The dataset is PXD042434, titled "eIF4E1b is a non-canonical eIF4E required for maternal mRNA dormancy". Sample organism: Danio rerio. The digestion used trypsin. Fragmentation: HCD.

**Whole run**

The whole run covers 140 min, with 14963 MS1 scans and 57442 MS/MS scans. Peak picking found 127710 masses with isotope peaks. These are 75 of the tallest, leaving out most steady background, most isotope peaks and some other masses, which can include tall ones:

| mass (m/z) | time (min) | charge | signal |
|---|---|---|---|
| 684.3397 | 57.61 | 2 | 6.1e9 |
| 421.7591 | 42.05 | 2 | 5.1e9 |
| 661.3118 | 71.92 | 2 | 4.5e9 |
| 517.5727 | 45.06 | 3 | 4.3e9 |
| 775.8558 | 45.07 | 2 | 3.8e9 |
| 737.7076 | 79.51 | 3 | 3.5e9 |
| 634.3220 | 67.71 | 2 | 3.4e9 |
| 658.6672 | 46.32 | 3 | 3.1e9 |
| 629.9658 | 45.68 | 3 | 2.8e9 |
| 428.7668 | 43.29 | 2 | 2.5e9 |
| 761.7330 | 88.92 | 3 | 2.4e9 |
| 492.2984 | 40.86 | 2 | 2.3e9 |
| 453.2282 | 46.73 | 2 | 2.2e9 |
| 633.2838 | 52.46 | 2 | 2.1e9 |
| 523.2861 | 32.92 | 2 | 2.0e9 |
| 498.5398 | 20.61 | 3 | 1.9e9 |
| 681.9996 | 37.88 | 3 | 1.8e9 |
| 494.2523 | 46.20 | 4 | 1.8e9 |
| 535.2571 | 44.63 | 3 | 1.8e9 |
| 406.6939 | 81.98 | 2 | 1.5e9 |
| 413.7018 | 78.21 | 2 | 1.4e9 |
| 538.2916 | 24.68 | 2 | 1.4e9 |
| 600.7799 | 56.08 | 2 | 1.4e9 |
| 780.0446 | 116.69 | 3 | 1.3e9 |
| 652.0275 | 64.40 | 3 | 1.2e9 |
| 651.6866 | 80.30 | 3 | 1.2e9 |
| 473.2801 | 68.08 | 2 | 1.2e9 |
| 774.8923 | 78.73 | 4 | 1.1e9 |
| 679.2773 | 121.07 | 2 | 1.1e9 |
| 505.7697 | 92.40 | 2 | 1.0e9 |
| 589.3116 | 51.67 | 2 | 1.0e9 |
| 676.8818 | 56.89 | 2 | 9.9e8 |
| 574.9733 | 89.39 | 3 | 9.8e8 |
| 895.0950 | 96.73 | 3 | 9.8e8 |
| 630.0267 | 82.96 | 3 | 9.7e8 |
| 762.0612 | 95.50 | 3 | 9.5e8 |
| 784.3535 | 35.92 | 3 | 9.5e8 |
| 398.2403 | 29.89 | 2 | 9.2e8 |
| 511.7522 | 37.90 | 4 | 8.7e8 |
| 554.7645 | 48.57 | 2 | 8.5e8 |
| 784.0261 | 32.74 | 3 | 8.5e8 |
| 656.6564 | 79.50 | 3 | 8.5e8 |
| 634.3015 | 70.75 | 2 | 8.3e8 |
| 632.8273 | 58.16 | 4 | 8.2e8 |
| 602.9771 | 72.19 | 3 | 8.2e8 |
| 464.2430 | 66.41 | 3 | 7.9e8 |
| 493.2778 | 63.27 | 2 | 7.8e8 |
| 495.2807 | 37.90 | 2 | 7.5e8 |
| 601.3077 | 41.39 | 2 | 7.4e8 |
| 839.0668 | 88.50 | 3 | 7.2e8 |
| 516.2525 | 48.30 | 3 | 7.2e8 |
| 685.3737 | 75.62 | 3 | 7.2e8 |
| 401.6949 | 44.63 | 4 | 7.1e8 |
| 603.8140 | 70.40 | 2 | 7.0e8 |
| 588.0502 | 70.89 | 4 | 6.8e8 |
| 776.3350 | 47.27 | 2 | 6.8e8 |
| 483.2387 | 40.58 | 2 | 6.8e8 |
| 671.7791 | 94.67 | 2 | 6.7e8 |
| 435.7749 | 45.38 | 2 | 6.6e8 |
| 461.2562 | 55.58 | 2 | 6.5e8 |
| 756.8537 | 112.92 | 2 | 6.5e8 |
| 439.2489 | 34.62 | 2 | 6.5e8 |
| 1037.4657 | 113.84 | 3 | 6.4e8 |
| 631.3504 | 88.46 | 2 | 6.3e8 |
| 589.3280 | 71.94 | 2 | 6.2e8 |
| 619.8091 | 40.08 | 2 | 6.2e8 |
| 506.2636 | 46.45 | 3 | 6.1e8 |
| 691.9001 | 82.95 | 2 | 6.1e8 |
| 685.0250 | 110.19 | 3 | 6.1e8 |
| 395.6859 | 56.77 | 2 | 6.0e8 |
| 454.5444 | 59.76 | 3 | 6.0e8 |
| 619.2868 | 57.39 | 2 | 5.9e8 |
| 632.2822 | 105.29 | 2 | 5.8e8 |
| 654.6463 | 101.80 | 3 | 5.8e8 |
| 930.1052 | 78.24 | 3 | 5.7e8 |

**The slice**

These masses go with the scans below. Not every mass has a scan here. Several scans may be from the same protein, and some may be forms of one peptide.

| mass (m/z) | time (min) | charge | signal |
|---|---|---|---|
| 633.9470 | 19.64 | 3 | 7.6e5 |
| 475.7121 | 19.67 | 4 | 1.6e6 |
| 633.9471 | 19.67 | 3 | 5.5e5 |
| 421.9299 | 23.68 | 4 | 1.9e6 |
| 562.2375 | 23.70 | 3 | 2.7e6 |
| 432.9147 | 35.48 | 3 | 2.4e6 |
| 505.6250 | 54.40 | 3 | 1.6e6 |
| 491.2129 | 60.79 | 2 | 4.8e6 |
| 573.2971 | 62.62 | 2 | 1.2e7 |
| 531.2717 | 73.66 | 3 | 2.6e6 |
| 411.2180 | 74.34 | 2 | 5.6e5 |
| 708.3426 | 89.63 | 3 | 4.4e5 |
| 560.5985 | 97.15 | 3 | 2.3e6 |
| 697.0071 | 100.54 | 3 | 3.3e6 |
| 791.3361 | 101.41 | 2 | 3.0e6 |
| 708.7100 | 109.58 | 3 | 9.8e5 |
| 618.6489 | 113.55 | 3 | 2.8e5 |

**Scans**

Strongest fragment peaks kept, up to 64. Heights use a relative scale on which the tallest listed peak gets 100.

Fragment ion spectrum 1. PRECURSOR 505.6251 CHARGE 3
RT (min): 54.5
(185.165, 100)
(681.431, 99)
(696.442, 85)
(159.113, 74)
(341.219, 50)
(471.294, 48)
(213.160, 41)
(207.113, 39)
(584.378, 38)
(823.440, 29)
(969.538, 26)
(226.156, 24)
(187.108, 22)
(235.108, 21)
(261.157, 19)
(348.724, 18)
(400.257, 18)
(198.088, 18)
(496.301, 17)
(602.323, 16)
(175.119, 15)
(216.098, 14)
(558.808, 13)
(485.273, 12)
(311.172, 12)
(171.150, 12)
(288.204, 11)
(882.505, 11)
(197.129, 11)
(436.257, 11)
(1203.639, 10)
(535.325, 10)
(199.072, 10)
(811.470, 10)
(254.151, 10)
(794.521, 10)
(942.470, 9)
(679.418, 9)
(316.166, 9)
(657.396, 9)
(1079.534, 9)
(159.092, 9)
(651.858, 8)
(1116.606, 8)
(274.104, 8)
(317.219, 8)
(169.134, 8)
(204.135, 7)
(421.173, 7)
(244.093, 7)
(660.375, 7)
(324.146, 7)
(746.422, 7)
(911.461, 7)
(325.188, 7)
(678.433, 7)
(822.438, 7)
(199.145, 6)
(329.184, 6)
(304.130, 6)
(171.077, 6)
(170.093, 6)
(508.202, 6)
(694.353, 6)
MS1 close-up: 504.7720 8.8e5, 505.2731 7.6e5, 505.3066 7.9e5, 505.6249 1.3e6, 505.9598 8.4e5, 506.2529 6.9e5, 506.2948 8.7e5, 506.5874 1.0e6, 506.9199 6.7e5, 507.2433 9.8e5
Call: IVVSFSADPKPINK
Probability: 99%
From: Rapunzel 5 (rpz5, A8KB57)
Annotated peaks: {"a2": 185.165, "b2": 213.160, "y2": 261.157, "internal-SAD": 274.104, "internal-PIN": 325.188, "y6^2+": 348.724, "internal-FSAD": 421.173, "y4": 471.294, "y9^2+": 485.273, "y10^2+": 558.808, "y11^2+": 602.323, "y12^2+": 651.858, "y6-NH3": 679.418, "y6": 696.442, "y7": 811.470, "y8": 882.505, "y9": 969.538, "y10": 1116.606, "y11": 1203.639}
Probably co-isolated: QSLPPGLAVK/2 at m/z 505.31, with b2 216.098, y3 317.219, b3 329.184, y6 584.378, y7 681.431, y8 794.521

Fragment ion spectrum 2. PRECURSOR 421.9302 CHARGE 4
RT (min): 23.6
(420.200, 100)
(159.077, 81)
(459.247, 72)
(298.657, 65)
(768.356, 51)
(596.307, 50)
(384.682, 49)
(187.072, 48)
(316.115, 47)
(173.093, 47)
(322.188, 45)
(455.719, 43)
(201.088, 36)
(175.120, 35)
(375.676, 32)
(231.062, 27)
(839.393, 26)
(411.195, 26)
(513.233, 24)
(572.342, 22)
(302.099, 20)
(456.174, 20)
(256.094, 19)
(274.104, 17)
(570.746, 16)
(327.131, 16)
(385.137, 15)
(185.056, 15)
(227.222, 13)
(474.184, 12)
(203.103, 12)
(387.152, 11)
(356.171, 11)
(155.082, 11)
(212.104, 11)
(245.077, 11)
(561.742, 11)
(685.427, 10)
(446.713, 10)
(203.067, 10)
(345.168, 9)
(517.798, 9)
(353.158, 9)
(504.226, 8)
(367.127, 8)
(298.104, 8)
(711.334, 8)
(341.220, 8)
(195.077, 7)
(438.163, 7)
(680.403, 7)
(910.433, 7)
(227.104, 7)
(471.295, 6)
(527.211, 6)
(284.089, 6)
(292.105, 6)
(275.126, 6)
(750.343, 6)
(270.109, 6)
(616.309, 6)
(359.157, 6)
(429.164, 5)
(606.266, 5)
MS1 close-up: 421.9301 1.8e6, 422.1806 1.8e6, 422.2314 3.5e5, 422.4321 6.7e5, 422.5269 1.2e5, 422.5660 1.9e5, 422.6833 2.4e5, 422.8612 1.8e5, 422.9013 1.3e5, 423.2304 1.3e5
Call: AEDASADDAAGDHHFR
Probability: 99%
From: SERPINE1 mRNA-binding protein 1 isoform X1 (serbp1a, F1Q5Q3)
Annotated peaks: {"internal-AS": 159.077, "a2": 173.093, "y1": 175.120, "internal-DA": 187.072, "b2": 201.088, "internal-DD-CO": 203.067, "internal-DD": 231.062, "internal-ED": 245.077, "internal-DAS-H2O": 256.094, "internal-DAS": 274.104, "internal-HH": 275.126, "b3-H2O": 298.104, "y4^2+": 298.657, "internal-ADD": 302.099, "b3": 316.115, "y2": 322.188, "y5^2+": 356.171, "a4": 359.157, "y6-H2O^2+": 375.676, "y6^2+": 384.682, "b4": 387.152, "y7-H2O^2+": 411.195, "y7^2+": 420.200, "y8-H2O^2+": 446.713, "y8^2+": 455.719, "b5-H2O": 456.174, "y3": 459.247, "b5": 474.184, "y9-H2O^2+": 504.226, "y9^2+": 513.233, "b6-H2O": 527.211, "y10-H2O^2+": 561.742, "y10^2+": 570.746, "y4": 596.307, "y11^2+": 606.266, "y5": 711.334, "y6-H2O": 750.343, "y6": 768.356, "y7": 839.393, "y8": 910.433}

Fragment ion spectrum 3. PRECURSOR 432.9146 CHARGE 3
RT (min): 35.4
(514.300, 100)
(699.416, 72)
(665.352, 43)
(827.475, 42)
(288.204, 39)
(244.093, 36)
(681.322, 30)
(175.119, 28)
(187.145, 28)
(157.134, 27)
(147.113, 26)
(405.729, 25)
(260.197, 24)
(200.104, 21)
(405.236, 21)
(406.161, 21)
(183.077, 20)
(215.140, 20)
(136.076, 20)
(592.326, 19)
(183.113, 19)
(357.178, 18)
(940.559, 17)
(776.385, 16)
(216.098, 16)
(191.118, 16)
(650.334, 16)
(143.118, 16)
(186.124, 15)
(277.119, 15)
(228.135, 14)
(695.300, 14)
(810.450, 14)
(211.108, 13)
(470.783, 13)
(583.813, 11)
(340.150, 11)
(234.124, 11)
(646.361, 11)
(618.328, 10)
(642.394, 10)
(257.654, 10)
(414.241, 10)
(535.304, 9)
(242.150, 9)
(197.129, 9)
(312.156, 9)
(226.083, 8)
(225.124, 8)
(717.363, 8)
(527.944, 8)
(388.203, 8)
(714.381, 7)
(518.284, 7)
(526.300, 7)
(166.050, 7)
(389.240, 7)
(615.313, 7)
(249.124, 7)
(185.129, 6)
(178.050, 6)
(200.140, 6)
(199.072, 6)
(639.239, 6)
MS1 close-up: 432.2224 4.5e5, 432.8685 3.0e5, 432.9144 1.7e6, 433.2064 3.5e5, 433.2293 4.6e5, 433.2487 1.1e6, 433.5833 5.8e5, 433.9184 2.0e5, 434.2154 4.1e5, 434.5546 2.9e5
Call: LNELQGKPELR
Probability: 99%
From: p53 and DNA damage-regulated protein 1 (pdrg1, Q566S5)
Annotated peaks: {"y1": 175.119, "internal-GK": 186.124, "a2": 200.140, "b2-NH3": 211.108, "internal-NE-CO": 216.098, "internal-NE-H2O": 226.083, "b2": 228.135, "internal-LQ": 242.150, "internal-NE": 244.093, "y4^2+": 257.654, "y2": 288.204, "b3-NH3": 340.150, "b3": 357.178, "y7-H2O^2+": 405.236, "y7-NH3^2+": 405.729, "y7^2+": 414.241, "y8^2+": 470.783, "y4": 514.300, "y9-H2O^2+": 526.300, "y9^2+": 535.304, "y10-NH3^2+": 583.813, "y10^2+": 592.326, "y5": 642.394, "y6": 699.416, "y7-NH3": 810.450, "y7": 827.475, "y8": 940.559}

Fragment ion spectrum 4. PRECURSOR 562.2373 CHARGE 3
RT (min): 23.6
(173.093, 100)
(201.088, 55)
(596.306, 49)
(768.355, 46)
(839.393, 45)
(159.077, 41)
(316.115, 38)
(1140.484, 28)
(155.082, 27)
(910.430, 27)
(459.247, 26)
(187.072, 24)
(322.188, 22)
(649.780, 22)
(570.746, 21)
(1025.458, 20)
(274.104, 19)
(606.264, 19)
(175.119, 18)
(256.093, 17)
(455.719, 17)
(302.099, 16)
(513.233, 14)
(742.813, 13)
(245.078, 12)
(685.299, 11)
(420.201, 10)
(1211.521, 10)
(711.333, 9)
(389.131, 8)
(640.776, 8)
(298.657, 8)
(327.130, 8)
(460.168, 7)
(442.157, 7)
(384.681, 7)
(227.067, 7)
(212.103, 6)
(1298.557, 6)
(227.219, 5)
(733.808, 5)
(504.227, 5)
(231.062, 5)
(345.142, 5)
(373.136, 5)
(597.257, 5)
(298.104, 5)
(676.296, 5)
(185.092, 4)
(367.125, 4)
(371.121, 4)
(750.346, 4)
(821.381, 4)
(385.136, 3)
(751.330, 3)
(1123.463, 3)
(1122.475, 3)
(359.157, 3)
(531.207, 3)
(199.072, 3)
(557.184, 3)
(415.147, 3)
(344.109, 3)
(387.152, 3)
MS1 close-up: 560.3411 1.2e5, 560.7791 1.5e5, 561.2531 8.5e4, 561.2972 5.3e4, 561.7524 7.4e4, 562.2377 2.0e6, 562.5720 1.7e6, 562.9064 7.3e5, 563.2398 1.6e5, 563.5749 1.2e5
The same neutral mass as scan 2, at another charge and at about the same time. The peaks in common include scan 2's y6^2+, y7, y7^2+, y8, y8^2+, y9^2+, y10^2+ and y11^2+.
Call: AEDASADDAAGDHHFR
Probability: 99%
From: SERPINE1 mRNA-binding protein 1 isoform X1 (serbp1a, F1Q5Q3)
Annotated peaks: {"internal-AS": 159.077, "a2": 173.093, "y1": 175.119, "internal-DA": 187.072, "b2": 201.088, "internal-ED-H2O": 227.067, "internal-DD": 231.062, "internal-ED": 245.078, "internal-DAS-H2O": 256.093, "internal-DAS": 274.104, "b3-H2O": 298.104, "y4^2+": 298.657, "internal-ADD": 302.099, "b3": 316.115, "y2": 322.188, "internal-DASA": 345.142, "a4": 359.157, "internal-ADDA": 373.136, "y6^2+": 384.681, "b4": 387.152, "internal-SADD": 389.131, "y7^2+": 420.201, "y8^2+": 455.719, "y3": 459.247, "y9-H2O^2+": 504.227, "y9^2+": 513.233, "y10^2+": 570.746, "y4": 596.306, "y11-H2O^2+": 597.257, "y11^2+": 606.264, "y12-H2O^2+": 640.776, "y12^2+": 649.780, "y13-H2O^2+": 676.296, "y13^2+": 685.299, "y5": 711.333, "y14-H2O^2+": 733.808, "y14^2+": 742.813, "y6-H2O": 750.346, "y6-NH3": 751.330, "y6": 768.355, "y7-H2O": 821.381, "y7": 839.393, "y8": 910.430, "y9": 1025.458, "y10-H2O": 1122.475, "y10-NH3": 1123.463, "y10": 1140.484, "y11": 1211.521, "y12": 1298.557}

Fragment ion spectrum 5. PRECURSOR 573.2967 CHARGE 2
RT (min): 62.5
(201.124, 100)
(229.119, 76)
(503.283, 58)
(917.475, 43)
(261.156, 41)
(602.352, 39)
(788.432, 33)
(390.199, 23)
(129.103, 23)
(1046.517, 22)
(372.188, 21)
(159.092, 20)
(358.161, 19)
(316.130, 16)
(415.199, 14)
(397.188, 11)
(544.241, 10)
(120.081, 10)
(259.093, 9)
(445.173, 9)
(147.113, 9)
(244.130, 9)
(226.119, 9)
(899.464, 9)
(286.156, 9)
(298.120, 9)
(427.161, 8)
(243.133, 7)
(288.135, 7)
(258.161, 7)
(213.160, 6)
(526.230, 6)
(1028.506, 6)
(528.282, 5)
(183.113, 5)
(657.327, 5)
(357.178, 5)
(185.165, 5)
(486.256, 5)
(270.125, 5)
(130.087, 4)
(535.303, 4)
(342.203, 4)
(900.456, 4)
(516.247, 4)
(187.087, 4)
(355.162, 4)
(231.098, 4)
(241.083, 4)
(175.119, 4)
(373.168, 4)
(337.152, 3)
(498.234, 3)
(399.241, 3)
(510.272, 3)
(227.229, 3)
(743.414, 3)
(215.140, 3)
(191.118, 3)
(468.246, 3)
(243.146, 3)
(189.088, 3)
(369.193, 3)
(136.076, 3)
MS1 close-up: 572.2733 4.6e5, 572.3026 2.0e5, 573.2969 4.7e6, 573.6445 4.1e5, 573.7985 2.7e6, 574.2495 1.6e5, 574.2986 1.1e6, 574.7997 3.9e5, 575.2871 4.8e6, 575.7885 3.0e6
Call: VEEWVLENK
Probability: 99%
From: Rapunzel 5 (rpz5, A8KB57)
Annotated peaks: {"y1-H2O": 129.103, "y1-NH3": 130.087, "y1": 147.113, "imm W": 159.092, "internal-VL-CO": 185.165, "a2": 201.124, "internal-VL": 213.160, "internal-LE-CO": 215.140, "b2": 229.119, "internal-EE-CO": 231.098, "internal-EE-H2O": 241.083, "internal-LE": 243.133, "y2-H2O": 243.146, "y2-NH3": 244.130, "internal-WV-CO": 258.161, "internal-EE": 259.093, "y2": 261.156, "internal-WV": 286.156, "internal-EW-CO": 288.135, "internal-EW-H2O": 298.120, "internal-EW": 316.130, "internal-VLE": 342.203, "internal-LEN": 357.178, "b3": 358.161, "y3-H2O": 372.188, "y3-NH3": 373.168, "y3": 390.199, "internal-EWV-H2O": 397.188, "internal-WVL": 399.241, "internal-EWV": 415.199, "internal-EEW-H2O": 427.161, "internal-EEW": 445.173, "y4-NH3": 486.256, "y4": 503.283, "a4": 516.247, "b4-H2O": 526.230, "internal-EWVL": 528.282, "b4": 544.241, "y5": 602.352, "y6": 788.432, "y7-H2O": 899.464, "y7-NH3": 900.456, "y7": 917.475, "y8-H2O": 1028.506, "y8": 1046.517}

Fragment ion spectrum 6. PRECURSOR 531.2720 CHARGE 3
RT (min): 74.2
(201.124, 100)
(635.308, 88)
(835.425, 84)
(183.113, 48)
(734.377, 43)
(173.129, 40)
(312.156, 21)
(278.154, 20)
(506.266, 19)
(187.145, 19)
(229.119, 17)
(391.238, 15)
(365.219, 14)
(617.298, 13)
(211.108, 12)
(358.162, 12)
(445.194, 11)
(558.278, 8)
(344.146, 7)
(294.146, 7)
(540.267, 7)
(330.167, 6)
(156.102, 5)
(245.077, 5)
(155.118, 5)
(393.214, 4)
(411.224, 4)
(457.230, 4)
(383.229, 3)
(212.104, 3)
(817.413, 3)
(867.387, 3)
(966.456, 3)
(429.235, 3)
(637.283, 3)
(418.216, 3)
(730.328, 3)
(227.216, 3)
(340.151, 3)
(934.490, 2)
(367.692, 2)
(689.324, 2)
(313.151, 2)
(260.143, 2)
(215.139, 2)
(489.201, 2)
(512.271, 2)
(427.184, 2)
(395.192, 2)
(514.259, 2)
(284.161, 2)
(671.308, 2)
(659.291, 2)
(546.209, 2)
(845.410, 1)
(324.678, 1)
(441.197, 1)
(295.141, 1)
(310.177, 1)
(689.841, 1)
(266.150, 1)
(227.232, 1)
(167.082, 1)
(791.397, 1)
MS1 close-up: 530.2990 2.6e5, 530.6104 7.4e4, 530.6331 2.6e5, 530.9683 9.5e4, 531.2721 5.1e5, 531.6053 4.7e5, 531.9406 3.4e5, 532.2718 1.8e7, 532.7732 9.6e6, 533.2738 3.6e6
Call: TLPNTVVHAISC[+45.9877]YK
Probability: 90%
From: Rapunzel 5 (rpz5, A8KB57)
Annotated peaks: {"a2": 187.145, "b2": 215.139, "y2": 310.177, "y4": 546.209, "y5": 659.291, "y6": 730.328, "y7": 867.387, "y8": 966.456}

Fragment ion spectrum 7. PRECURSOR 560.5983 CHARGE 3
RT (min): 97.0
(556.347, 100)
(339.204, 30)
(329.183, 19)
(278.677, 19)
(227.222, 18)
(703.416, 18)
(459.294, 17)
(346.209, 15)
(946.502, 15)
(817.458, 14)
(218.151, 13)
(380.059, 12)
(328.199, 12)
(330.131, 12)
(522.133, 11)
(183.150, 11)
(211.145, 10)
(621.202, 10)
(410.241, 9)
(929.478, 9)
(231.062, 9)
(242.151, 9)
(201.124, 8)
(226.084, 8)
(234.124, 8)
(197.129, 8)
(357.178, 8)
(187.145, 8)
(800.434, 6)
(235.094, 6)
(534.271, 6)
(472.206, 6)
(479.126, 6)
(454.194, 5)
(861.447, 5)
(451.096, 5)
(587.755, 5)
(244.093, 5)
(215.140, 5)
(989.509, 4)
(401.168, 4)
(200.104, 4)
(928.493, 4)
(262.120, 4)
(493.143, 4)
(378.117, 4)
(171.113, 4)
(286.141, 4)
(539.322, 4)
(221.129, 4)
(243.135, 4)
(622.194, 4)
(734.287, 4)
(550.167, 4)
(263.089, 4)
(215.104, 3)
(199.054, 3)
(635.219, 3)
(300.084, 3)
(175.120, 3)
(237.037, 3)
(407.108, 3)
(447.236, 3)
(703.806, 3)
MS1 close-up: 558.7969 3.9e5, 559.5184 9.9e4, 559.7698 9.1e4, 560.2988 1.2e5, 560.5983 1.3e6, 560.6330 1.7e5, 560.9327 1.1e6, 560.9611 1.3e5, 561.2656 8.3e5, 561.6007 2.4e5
Call: AAVDDC[+45.9877]IENFPLQAK
Probability: 90%
From: Rapunzel 5 (rpz5, A8KB57)
Annotated peaks: {"internal-AV": 171.113, "internal-PL-CO": 183.150, "internal-QA": 200.104, "y2-NH3": 201.124, "internal-PL": 211.145, "internal-VD": 215.104, "internal-IE-CO": 215.140, "y2": 218.151, "internal-EN-H2O": 226.084, "internal-DD": 231.062, "internal-NF-CO": 234.124, "internal-C[+45.9877]I-CO": 235.094, "b3": 242.151, "internal-IE": 243.135, "internal-EN": 244.093, "internal-NF": 262.120, "internal-C[+45.9877]I": 263.089, "y5^2+": 278.677, "internal-AVD": 286.141, "y3-H2O": 328.199, "y3-NH3": 329.183, "internal-VDD": 330.131, "internal-PLQ": 339.204, "y3": 346.209, "b4": 357.178, "internal-DC[+45.9877]I": 378.117, "internal-DDC[+45.9877]": 380.059, "internal-AVDD": 401.168, "internal-PLQA": 410.241, "b5-H2O": 454.194, "y4": 459.294, "b5": 472.206, "internal-VDDC[+45.9877]": 479.126, "internal-DDC[+45.9877]I": 493.143, "y5-NH3": 539.322, "y5": 556.347, "b6": 621.202, "y6": 703.416, "b7": 734.287, "y7-NH3": 800.434, "y7": 817.458, "y8-H2O": 928.493, "y8-NH3": 929.478, "y8": 946.502}

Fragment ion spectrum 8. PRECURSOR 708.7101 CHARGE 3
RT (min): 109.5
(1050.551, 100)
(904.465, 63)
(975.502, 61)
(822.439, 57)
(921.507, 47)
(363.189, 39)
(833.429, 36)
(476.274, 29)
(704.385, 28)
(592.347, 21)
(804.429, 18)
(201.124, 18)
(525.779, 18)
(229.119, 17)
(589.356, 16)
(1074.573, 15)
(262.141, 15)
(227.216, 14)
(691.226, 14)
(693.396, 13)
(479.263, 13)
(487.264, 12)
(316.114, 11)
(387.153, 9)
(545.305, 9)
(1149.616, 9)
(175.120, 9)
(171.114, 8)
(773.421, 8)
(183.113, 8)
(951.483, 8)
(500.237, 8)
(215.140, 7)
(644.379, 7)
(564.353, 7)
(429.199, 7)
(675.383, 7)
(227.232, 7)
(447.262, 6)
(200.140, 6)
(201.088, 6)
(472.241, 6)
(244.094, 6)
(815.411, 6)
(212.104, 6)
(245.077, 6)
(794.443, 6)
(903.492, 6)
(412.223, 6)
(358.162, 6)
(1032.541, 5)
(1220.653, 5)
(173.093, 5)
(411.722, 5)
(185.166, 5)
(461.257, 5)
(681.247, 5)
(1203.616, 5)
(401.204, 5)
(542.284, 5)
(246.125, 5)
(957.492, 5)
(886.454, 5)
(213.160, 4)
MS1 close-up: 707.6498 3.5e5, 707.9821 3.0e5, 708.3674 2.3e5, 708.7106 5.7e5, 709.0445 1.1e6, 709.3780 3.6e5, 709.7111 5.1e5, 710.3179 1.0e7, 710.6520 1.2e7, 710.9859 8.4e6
Call: VLEHLTEVEVAAEDILTDK
Probability: 99%
From: p53 and DNA damage-regulated protein 1 (pdrg1, Q566S5)
Annotated peaks: {"internal-VA": 171.114, "y3-H2O^2+": 173.093, "a2": 185.166, "internal-AE": 201.088, "internal-EV-CO": 201.124, "b2": 213.160, "internal-LT": 215.140, "internal-EV": 229.119, "internal-ED": 245.077, "y2": 262.141, "internal-AED": 316.114, "internal-EVE": 358.162, "y3": 363.189, "internal-AAED": 387.153, "b7^2+": 411.722, "internal-AEDI": 429.199, "b8^2+": 461.257, "y4": 476.274, "b4": 479.263, "b9^2+": 525.779, "a5": 564.353, "y5": 589.356, "b5": 592.347, "b6-H2O": 675.383, "b6": 693.396, "y6": 704.385, "a7": 794.443, "b7-H2O": 804.429, "y7-H2O": 815.411, "b7": 822.439, "y7": 833.429, "y8-H2O": 886.454, "b8-H2O": 903.492, "y8": 904.465, "b8": 921.507, "y9-H2O": 957.492, "y9": 975.502, "b9-H2O": 1032.541, "b9": 1050.551, "y10": 1074.573, "b10": 1149.616, "y11": 1203.616, "b11": 1220.653}

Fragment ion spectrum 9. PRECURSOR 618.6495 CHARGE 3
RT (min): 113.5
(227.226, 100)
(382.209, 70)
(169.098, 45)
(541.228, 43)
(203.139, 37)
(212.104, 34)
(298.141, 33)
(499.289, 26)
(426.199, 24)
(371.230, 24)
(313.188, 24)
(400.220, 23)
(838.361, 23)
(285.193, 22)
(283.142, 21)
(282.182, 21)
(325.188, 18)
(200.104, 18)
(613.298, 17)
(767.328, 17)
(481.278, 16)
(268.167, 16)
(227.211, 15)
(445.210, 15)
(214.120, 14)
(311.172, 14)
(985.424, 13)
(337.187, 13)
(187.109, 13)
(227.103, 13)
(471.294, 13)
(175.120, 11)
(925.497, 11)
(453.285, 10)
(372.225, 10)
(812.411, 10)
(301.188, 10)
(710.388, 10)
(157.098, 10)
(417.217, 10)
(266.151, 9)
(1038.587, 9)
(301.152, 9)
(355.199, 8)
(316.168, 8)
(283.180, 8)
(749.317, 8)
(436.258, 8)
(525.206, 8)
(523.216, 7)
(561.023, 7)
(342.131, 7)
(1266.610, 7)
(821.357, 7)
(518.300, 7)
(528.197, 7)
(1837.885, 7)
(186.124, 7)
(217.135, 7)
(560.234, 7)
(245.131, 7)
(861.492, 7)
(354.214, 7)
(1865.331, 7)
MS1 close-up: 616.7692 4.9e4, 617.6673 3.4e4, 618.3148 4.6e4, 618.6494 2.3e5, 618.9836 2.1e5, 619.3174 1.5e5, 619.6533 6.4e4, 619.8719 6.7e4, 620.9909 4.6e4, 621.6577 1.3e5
Call: VGGVSVPNVDDPEAFPALA
Probability: 99%
From: SERPINE1 mRNA-binding protein 1 isoform X1 (serbp1a, F1Q5Q3)
Annotated peaks: {"b2": 157.098, "a3": 186.124, "y2": 203.139, "b3": 214.120, "internal-PAL": 282.182, "a4": 285.193, "internal-PEA": 298.141, "internal-GGVS": 301.152, "internal-VPN": 311.172, "b4": 313.188, "internal-AFP": 316.168, "internal-DPE": 342.131, "y4": 371.230, "a5": 372.225, "b5-H2O": 382.209, "b5": 400.220, "internal-PNVD": 426.199, "internal-PEAF": 445.210, "a6": 471.294, "b6-H2O": 481.278, "b6": 499.289, "y5": 518.300, "internal-PNVDD": 541.228, "internal-PEAFPA": 613.298, "b8": 710.388}

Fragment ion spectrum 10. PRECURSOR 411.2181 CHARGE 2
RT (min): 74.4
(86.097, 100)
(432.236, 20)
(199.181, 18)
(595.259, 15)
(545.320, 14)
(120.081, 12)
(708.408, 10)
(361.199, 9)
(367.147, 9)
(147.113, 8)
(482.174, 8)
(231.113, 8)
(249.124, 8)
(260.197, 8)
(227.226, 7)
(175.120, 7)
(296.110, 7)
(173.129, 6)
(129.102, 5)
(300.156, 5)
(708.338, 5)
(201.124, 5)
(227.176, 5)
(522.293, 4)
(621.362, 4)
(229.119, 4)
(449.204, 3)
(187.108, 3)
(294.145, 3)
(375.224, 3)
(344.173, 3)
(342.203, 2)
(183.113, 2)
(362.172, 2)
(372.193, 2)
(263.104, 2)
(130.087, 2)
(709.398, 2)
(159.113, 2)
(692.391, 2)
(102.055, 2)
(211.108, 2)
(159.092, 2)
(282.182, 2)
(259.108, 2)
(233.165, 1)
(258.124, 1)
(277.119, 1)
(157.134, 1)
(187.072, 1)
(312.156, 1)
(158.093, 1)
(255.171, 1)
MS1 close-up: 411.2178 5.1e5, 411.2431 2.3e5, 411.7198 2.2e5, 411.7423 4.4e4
Call: LLLDAC[+45.9877]K
Probability: 45%
Not ruled out: LLIDAC[+45.9877]K, 45%
Leucine and isoleucine cannot be told apart here.
From: Alpha-mannosidase 2C1 (man2c1, A0A8M3B7A6)
Annotated peaks (best match): {"imm L/I": 86.097, "y1-H2O": 129.102, "y1-NH3": 130.087, "y1": 147.113, "internal-DA": 187.072, "a2": 199.181, "internal-LD-CO": 201.124, "b2": 227.176, "internal-LD": 229.119, "y2": 296.110, "internal-LDA": 300.156, "internal-LLD": 342.203, "y3": 367.147, "y4": 482.174, "y5": 595.259, "y6": 708.338}

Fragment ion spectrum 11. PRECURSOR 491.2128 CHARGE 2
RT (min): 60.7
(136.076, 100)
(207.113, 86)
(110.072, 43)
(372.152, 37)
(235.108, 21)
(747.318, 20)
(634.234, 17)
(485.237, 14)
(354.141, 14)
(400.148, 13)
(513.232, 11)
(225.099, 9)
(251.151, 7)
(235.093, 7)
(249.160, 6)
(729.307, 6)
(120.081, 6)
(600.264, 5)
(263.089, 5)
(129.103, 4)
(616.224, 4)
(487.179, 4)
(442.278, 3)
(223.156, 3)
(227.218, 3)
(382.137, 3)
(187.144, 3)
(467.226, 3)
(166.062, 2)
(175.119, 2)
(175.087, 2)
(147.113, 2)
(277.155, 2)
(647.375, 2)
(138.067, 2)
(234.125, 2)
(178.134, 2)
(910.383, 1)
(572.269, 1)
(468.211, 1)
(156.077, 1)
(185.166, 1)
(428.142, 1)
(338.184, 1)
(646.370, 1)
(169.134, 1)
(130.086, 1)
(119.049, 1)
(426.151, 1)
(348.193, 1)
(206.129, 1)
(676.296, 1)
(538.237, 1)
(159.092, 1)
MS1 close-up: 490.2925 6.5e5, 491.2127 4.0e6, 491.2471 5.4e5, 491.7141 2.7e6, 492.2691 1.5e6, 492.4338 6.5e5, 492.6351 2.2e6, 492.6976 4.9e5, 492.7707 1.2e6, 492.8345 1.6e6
Call: AYLC[+45.9877]IHSE
Probability: 90%
From: Rapunzel 5 (rpz5, A8KB57)
Annotated peaks: {"imm H": 110.072, "imm Y": 136.076, "a2": 207.113, "internal-IH-CO": 223.156, "internal-HS": 225.099, "y2": 235.093, "b2": 235.108, "internal-YL-CO": 249.160, "internal-IH": 251.151, "internal-LC[+45.9877]": 263.089, "internal-YL": 277.155, "internal-IHS": 338.184, "b3": 348.193, "y3-H2O": 354.141, "y3": 372.152, "internal-C[+45.9877]IH": 400.148, "internal-YLC[+45.9877]": 426.151, "y4-H2O": 467.226, "y4": 485.237, "internal-C[+45.9877]IHS": 487.179, "internal-LC[+45.9877]IH": 513.232, "y5-H2O": 616.224, "y5": 634.234, "y7": 910.383}

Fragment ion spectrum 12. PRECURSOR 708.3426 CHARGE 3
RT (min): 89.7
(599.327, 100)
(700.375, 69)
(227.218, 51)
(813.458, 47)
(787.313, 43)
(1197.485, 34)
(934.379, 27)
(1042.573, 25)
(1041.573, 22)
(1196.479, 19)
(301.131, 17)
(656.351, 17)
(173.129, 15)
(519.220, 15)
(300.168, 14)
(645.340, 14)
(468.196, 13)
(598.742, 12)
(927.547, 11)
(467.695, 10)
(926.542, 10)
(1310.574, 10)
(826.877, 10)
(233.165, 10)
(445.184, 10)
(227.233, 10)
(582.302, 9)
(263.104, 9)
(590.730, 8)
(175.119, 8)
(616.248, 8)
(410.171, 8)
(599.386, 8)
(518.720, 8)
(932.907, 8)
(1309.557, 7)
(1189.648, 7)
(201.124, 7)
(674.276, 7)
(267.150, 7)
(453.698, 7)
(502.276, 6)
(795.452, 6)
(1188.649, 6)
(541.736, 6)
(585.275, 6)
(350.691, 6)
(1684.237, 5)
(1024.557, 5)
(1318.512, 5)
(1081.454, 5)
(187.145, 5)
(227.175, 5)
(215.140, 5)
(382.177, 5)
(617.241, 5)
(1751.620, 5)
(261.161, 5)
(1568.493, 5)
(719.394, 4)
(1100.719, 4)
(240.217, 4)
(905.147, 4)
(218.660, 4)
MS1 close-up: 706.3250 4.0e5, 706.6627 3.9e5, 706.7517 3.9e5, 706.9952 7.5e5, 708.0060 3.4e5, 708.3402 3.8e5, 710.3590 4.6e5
Call: YHGSGGGGNFFDLLTPNNVR via the M+1 peak
Probability: 99%
From: Rapunzel 5 (rpz5, A8KB57)
Annotated peaks: {"y1": 175.119, "internal-LT-CO": 187.145, "internal-LT": 215.140, "internal-LL": 227.175, "internal-FD": 263.104, "y5^2+": 300.168, "b2": 301.131, "y6^2+": 350.691, "internal-FFD": 410.171, "b4": 445.184, "b10^2+": 467.695, "b10^2+ iso1": 468.196, "y4": 502.276, "y5-NH3": 582.302, "b12^2+": 598.742, "y5": 599.327, "b7": 616.248, "y6": 700.375, "b9": 787.313, "y7-H2O": 795.452, "y7": 813.458, "y8": 926.542, "y8 iso1": 927.547, "b10": 934.379, "y9": 1041.573, "y9 iso1": 1042.573, "b11": 1081.454, "y10": 1188.649, "y10 iso1": 1189.648, "b12": 1196.479, "b12 iso1": 1197.485, "b13": 1309.557}

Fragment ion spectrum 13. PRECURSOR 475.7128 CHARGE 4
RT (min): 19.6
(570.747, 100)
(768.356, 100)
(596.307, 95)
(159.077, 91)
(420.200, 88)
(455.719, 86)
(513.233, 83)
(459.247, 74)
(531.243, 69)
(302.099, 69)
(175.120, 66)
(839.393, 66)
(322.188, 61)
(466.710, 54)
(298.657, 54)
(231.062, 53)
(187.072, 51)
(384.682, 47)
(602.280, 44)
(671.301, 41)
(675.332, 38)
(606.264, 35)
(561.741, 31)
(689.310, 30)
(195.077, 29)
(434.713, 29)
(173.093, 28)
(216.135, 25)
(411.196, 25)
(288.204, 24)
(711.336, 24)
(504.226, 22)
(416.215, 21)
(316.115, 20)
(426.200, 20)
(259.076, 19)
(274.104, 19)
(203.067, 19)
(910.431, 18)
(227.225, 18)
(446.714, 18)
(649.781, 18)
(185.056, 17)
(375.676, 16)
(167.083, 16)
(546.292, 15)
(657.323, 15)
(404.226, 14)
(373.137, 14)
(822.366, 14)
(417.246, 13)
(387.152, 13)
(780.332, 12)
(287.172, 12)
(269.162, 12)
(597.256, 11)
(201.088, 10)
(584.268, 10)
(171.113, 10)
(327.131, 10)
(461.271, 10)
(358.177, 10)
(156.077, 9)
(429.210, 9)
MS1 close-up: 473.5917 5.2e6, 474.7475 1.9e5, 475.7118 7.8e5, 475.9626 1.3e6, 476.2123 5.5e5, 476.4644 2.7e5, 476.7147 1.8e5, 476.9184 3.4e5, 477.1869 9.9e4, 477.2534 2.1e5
Compared with scan 2, this peptide measures about 215.13 Da heavier. Recurring here: that scan's y6^2+, y7, y7^2+, y8, y8^2+, y9^2+, y10^2+ and y11^2+. Shifted by that mass: that scan's b2 to 416.215 (b4 here), b3 to 531.243 (b5 here), b4 to 602.280 (b6 here), b5 to 689.310 (b7 here).
Call: SKAEDASADDAAGDHHFR
Probability: 99%
From: SERPINE1 mRNA-binding protein 1 isoform X1 (serbp1a, F1Q5Q3)
Annotated peaks: {"internal-AS": 159.077, "internal-AE-CO": 173.093, "y1": 175.120, "internal-DA": 187.072, "internal-AE": 201.088, "internal-DD-CO": 203.067, "b2": 216.135, "internal-DD": 231.062, "b3-H2O": 269.162, "internal-DAS": 274.104, "b3": 287.172, "y4^2+": 298.657, "internal-ADD": 302.099, "internal-AED": 316.115, "y2": 322.188, "internal-ADDA": 373.137, "y6-H2O^2+": 375.676, "y6^2+": 384.682, "internal-AEDA": 387.152, "y7-H2O^2+": 411.196, "b4": 416.215, "y7^2+": 420.200, "y8-H2O^2+": 446.714, "y8^2+": 455.719, "y3": 459.247, "y9-H2O^2+": 504.226, "y9^2+": 513.233, "b5": 531.243, "y10-H2O^2+": 561.741, "y10^2+": 570.747, "b6-H2O": 584.268, "y4": 596.307, "y11-H2O^2+": 597.256, "b6": 602.280, "y11^2+": 606.264, "y12^2+": 649.781, "b7-H2O": 671.301, "b7": 689.310, "y5": 711.336, "y6": 768.356, "y7-NH3": 822.366, "y7": 839.393, "y8": 910.431}

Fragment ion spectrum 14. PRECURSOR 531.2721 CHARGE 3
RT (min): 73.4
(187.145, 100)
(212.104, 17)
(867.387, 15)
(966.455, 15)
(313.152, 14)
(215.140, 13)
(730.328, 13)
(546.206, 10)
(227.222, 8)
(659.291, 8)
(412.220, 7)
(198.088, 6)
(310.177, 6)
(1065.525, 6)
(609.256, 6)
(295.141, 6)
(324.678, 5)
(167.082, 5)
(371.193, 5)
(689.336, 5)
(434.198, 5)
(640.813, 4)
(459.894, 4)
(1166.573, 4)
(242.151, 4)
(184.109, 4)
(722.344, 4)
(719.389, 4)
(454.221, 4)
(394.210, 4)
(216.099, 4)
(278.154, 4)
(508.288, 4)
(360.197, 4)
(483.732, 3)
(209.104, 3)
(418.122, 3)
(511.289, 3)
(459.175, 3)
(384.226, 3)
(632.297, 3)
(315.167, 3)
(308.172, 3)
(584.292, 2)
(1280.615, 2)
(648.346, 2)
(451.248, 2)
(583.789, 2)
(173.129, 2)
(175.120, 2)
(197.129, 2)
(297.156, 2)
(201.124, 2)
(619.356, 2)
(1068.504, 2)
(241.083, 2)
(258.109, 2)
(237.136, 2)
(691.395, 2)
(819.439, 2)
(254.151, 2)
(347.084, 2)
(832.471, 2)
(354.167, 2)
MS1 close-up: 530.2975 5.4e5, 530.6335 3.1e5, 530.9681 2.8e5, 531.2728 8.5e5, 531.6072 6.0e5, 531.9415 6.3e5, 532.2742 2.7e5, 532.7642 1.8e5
The same precursor as scan 6. Recurring here: that scan's b2, y2, y4, y5, y6, y7 and y8.
Call: TLPNTVVHAISC[+45.9877]YK
Probability: 90%
From: Rapunzel 5 (rpz5, A8KB57)
Annotated peaks: {"internal-TV-CO": 173.129, "internal-PN-CO": 184.109, "a2": 187.145, "b2-H2O": 197.129, "internal-NT-H2O": 198.088, "internal-TV": 201.124, "internal-HA": 209.104, "internal-PN": 212.104, "b2": 215.140, "internal-NT": 216.099, "internal-VH": 237.136, "internal-PNT-H2O": 295.141, "internal-NTV-H2O": 297.156, "internal-VHA": 308.172, "y2": 310.177, "internal-PNT": 313.152, "internal-NTV": 315.167, "internal-PNTV": 412.220, "y7^2+": 434.198, "y3": 459.175, "y12^3+": 459.894, "y8^2+": 483.732, "internal-PNTVV": 511.289, "y4": 546.206, "y10^2+": 583.789, "y10^2+ iso1": 584.292, "y11-NH3^2+": 632.297, "y11^2+": 640.813, "internal-PNTVVH": 648.346, "y5": 659.291, "y12^2+": 689.336, "y6": 730.328, "y7": 867.387, "y8": 966.455, "y9": 1065.525, "y10": 1166.573, "y11": 1280.615}

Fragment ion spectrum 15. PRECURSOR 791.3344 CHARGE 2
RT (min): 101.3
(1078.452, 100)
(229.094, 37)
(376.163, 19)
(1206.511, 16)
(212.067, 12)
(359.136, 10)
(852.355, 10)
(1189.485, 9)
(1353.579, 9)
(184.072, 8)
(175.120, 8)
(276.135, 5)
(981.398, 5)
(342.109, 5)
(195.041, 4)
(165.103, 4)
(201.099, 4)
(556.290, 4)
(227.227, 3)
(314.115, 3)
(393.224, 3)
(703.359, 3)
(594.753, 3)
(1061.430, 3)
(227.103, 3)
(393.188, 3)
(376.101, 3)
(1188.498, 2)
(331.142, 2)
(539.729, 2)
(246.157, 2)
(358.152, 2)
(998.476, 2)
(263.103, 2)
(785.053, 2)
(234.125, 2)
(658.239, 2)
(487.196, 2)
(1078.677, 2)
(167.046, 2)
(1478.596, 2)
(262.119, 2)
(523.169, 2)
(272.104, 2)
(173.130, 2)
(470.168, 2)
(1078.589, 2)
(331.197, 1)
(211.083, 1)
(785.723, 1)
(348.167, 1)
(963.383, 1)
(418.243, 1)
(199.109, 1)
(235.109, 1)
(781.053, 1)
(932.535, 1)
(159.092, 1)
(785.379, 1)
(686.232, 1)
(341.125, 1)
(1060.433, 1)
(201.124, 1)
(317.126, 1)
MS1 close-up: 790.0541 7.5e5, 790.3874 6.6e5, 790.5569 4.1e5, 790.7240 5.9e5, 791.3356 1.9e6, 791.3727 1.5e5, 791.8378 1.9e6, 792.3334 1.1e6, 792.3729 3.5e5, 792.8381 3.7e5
Call: NNFQPEC[+45.9877]FYFAR
Probability: 90%
From: Rapunzel 5 (rpz5, A8KB57)
Annotated peaks: {"y1": 175.120, "internal-PE-CO": 199.109, "a2": 201.099, "b2-H2O": 211.083, "b2-NH3": 212.067, "internal-PE": 227.103, "b2": 229.094, "internal-NF-CO": 234.125, "y2": 246.157, "internal-NF": 262.119, "internal-FQ": 276.135, "a3": 348.167, "b3-H2O": 358.152, "b3-NH3": 359.136, "internal-PEC[+45.9877]": 376.101, "b3": 376.163, "y3": 393.224, "b4-NH3": 487.196, "internal-PEC[+45.9877]F": 523.169, "y8^2+": 539.729, "y4": 556.290, "y9-H2O^2+": 594.753, "internal-PEC[+45.9877]FY": 686.232, "y5": 703.359, "y6": 852.355, "y7-H2O": 963.383, "y7": 981.398, "y8-H2O": 1060.433, "y8-NH3": 1061.430, "y8": 1078.452, "y9-H2O": 1188.498, "y9-NH3": 1189.485, "y9": 1206.511, "y10": 1353.579}

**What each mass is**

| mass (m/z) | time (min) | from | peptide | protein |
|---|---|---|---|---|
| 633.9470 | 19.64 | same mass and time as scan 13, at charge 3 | SKAEDASADDAAGDHHFR | serbp1a |
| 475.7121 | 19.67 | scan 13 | SKAEDASADDAAGDHHFR | serbp1a |
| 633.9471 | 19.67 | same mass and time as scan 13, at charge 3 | SKAEDASADDAAGDHHFR | serbp1a |
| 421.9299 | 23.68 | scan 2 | AEDASADDAAGDHHFR | serbp1a |
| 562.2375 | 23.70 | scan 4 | AEDASADDAAGDHHFR | serbp1a |
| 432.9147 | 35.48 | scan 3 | LNELQGKPELR | pdrg1 |
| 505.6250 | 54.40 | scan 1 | IVVSFSADPKPINK | rpz5 |
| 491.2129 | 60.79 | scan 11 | AYLC[+45.9877]IHSE | rpz5 |
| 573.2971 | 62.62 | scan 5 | VEEWVLENK | rpz5 |
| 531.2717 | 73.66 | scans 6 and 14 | TLPNTVVHAISC[+45.9877]YK | rpz5 |
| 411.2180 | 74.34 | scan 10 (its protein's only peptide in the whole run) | LLLDAC[+45.9877]K (I or L uncertain) | man2c1 (rests on one peptide) |
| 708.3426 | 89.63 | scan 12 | YHGSGGGGNFFDLLTPNNVR via the M+1 peak | rpz5 |
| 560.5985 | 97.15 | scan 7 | AAVDDC[+45.9877]IENFPLQAK | rpz5 |
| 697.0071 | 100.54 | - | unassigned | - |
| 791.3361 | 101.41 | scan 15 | NNFQPEC[+45.9877]FYFAR | rpz5 |
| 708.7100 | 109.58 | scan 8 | VLEHLTEVEVAAEDILTDK | pdrg1 |
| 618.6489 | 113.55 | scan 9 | VGGVSVPNVDDPEAFPALA | serbp1a |

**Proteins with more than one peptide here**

- Scans 1, 5, 6, 7, 11, 12, 14 and 15: 7 peptides of Rapunzel 5 (rpz5, A8KB57). These scans cover residues 4-12, 223-237, 293-326, 352-365, 371-382 and 386-393 of its 393 residues.
- Scans 2, 4, 9 and 13: 3 peptides of SERPINE1 mRNA-binding protein 1 isoform X1 (serbp1a, F1Q5Q3). These scans cover residues 306-323 and 374-392 of its 392 residues.
- Scans 3 and 8: 2 peptides of p53 and DNA damage-regulated protein 1 (pdrg1, Q566S5). These scans cover residues 8-26 and 100-110 of its 131 residues.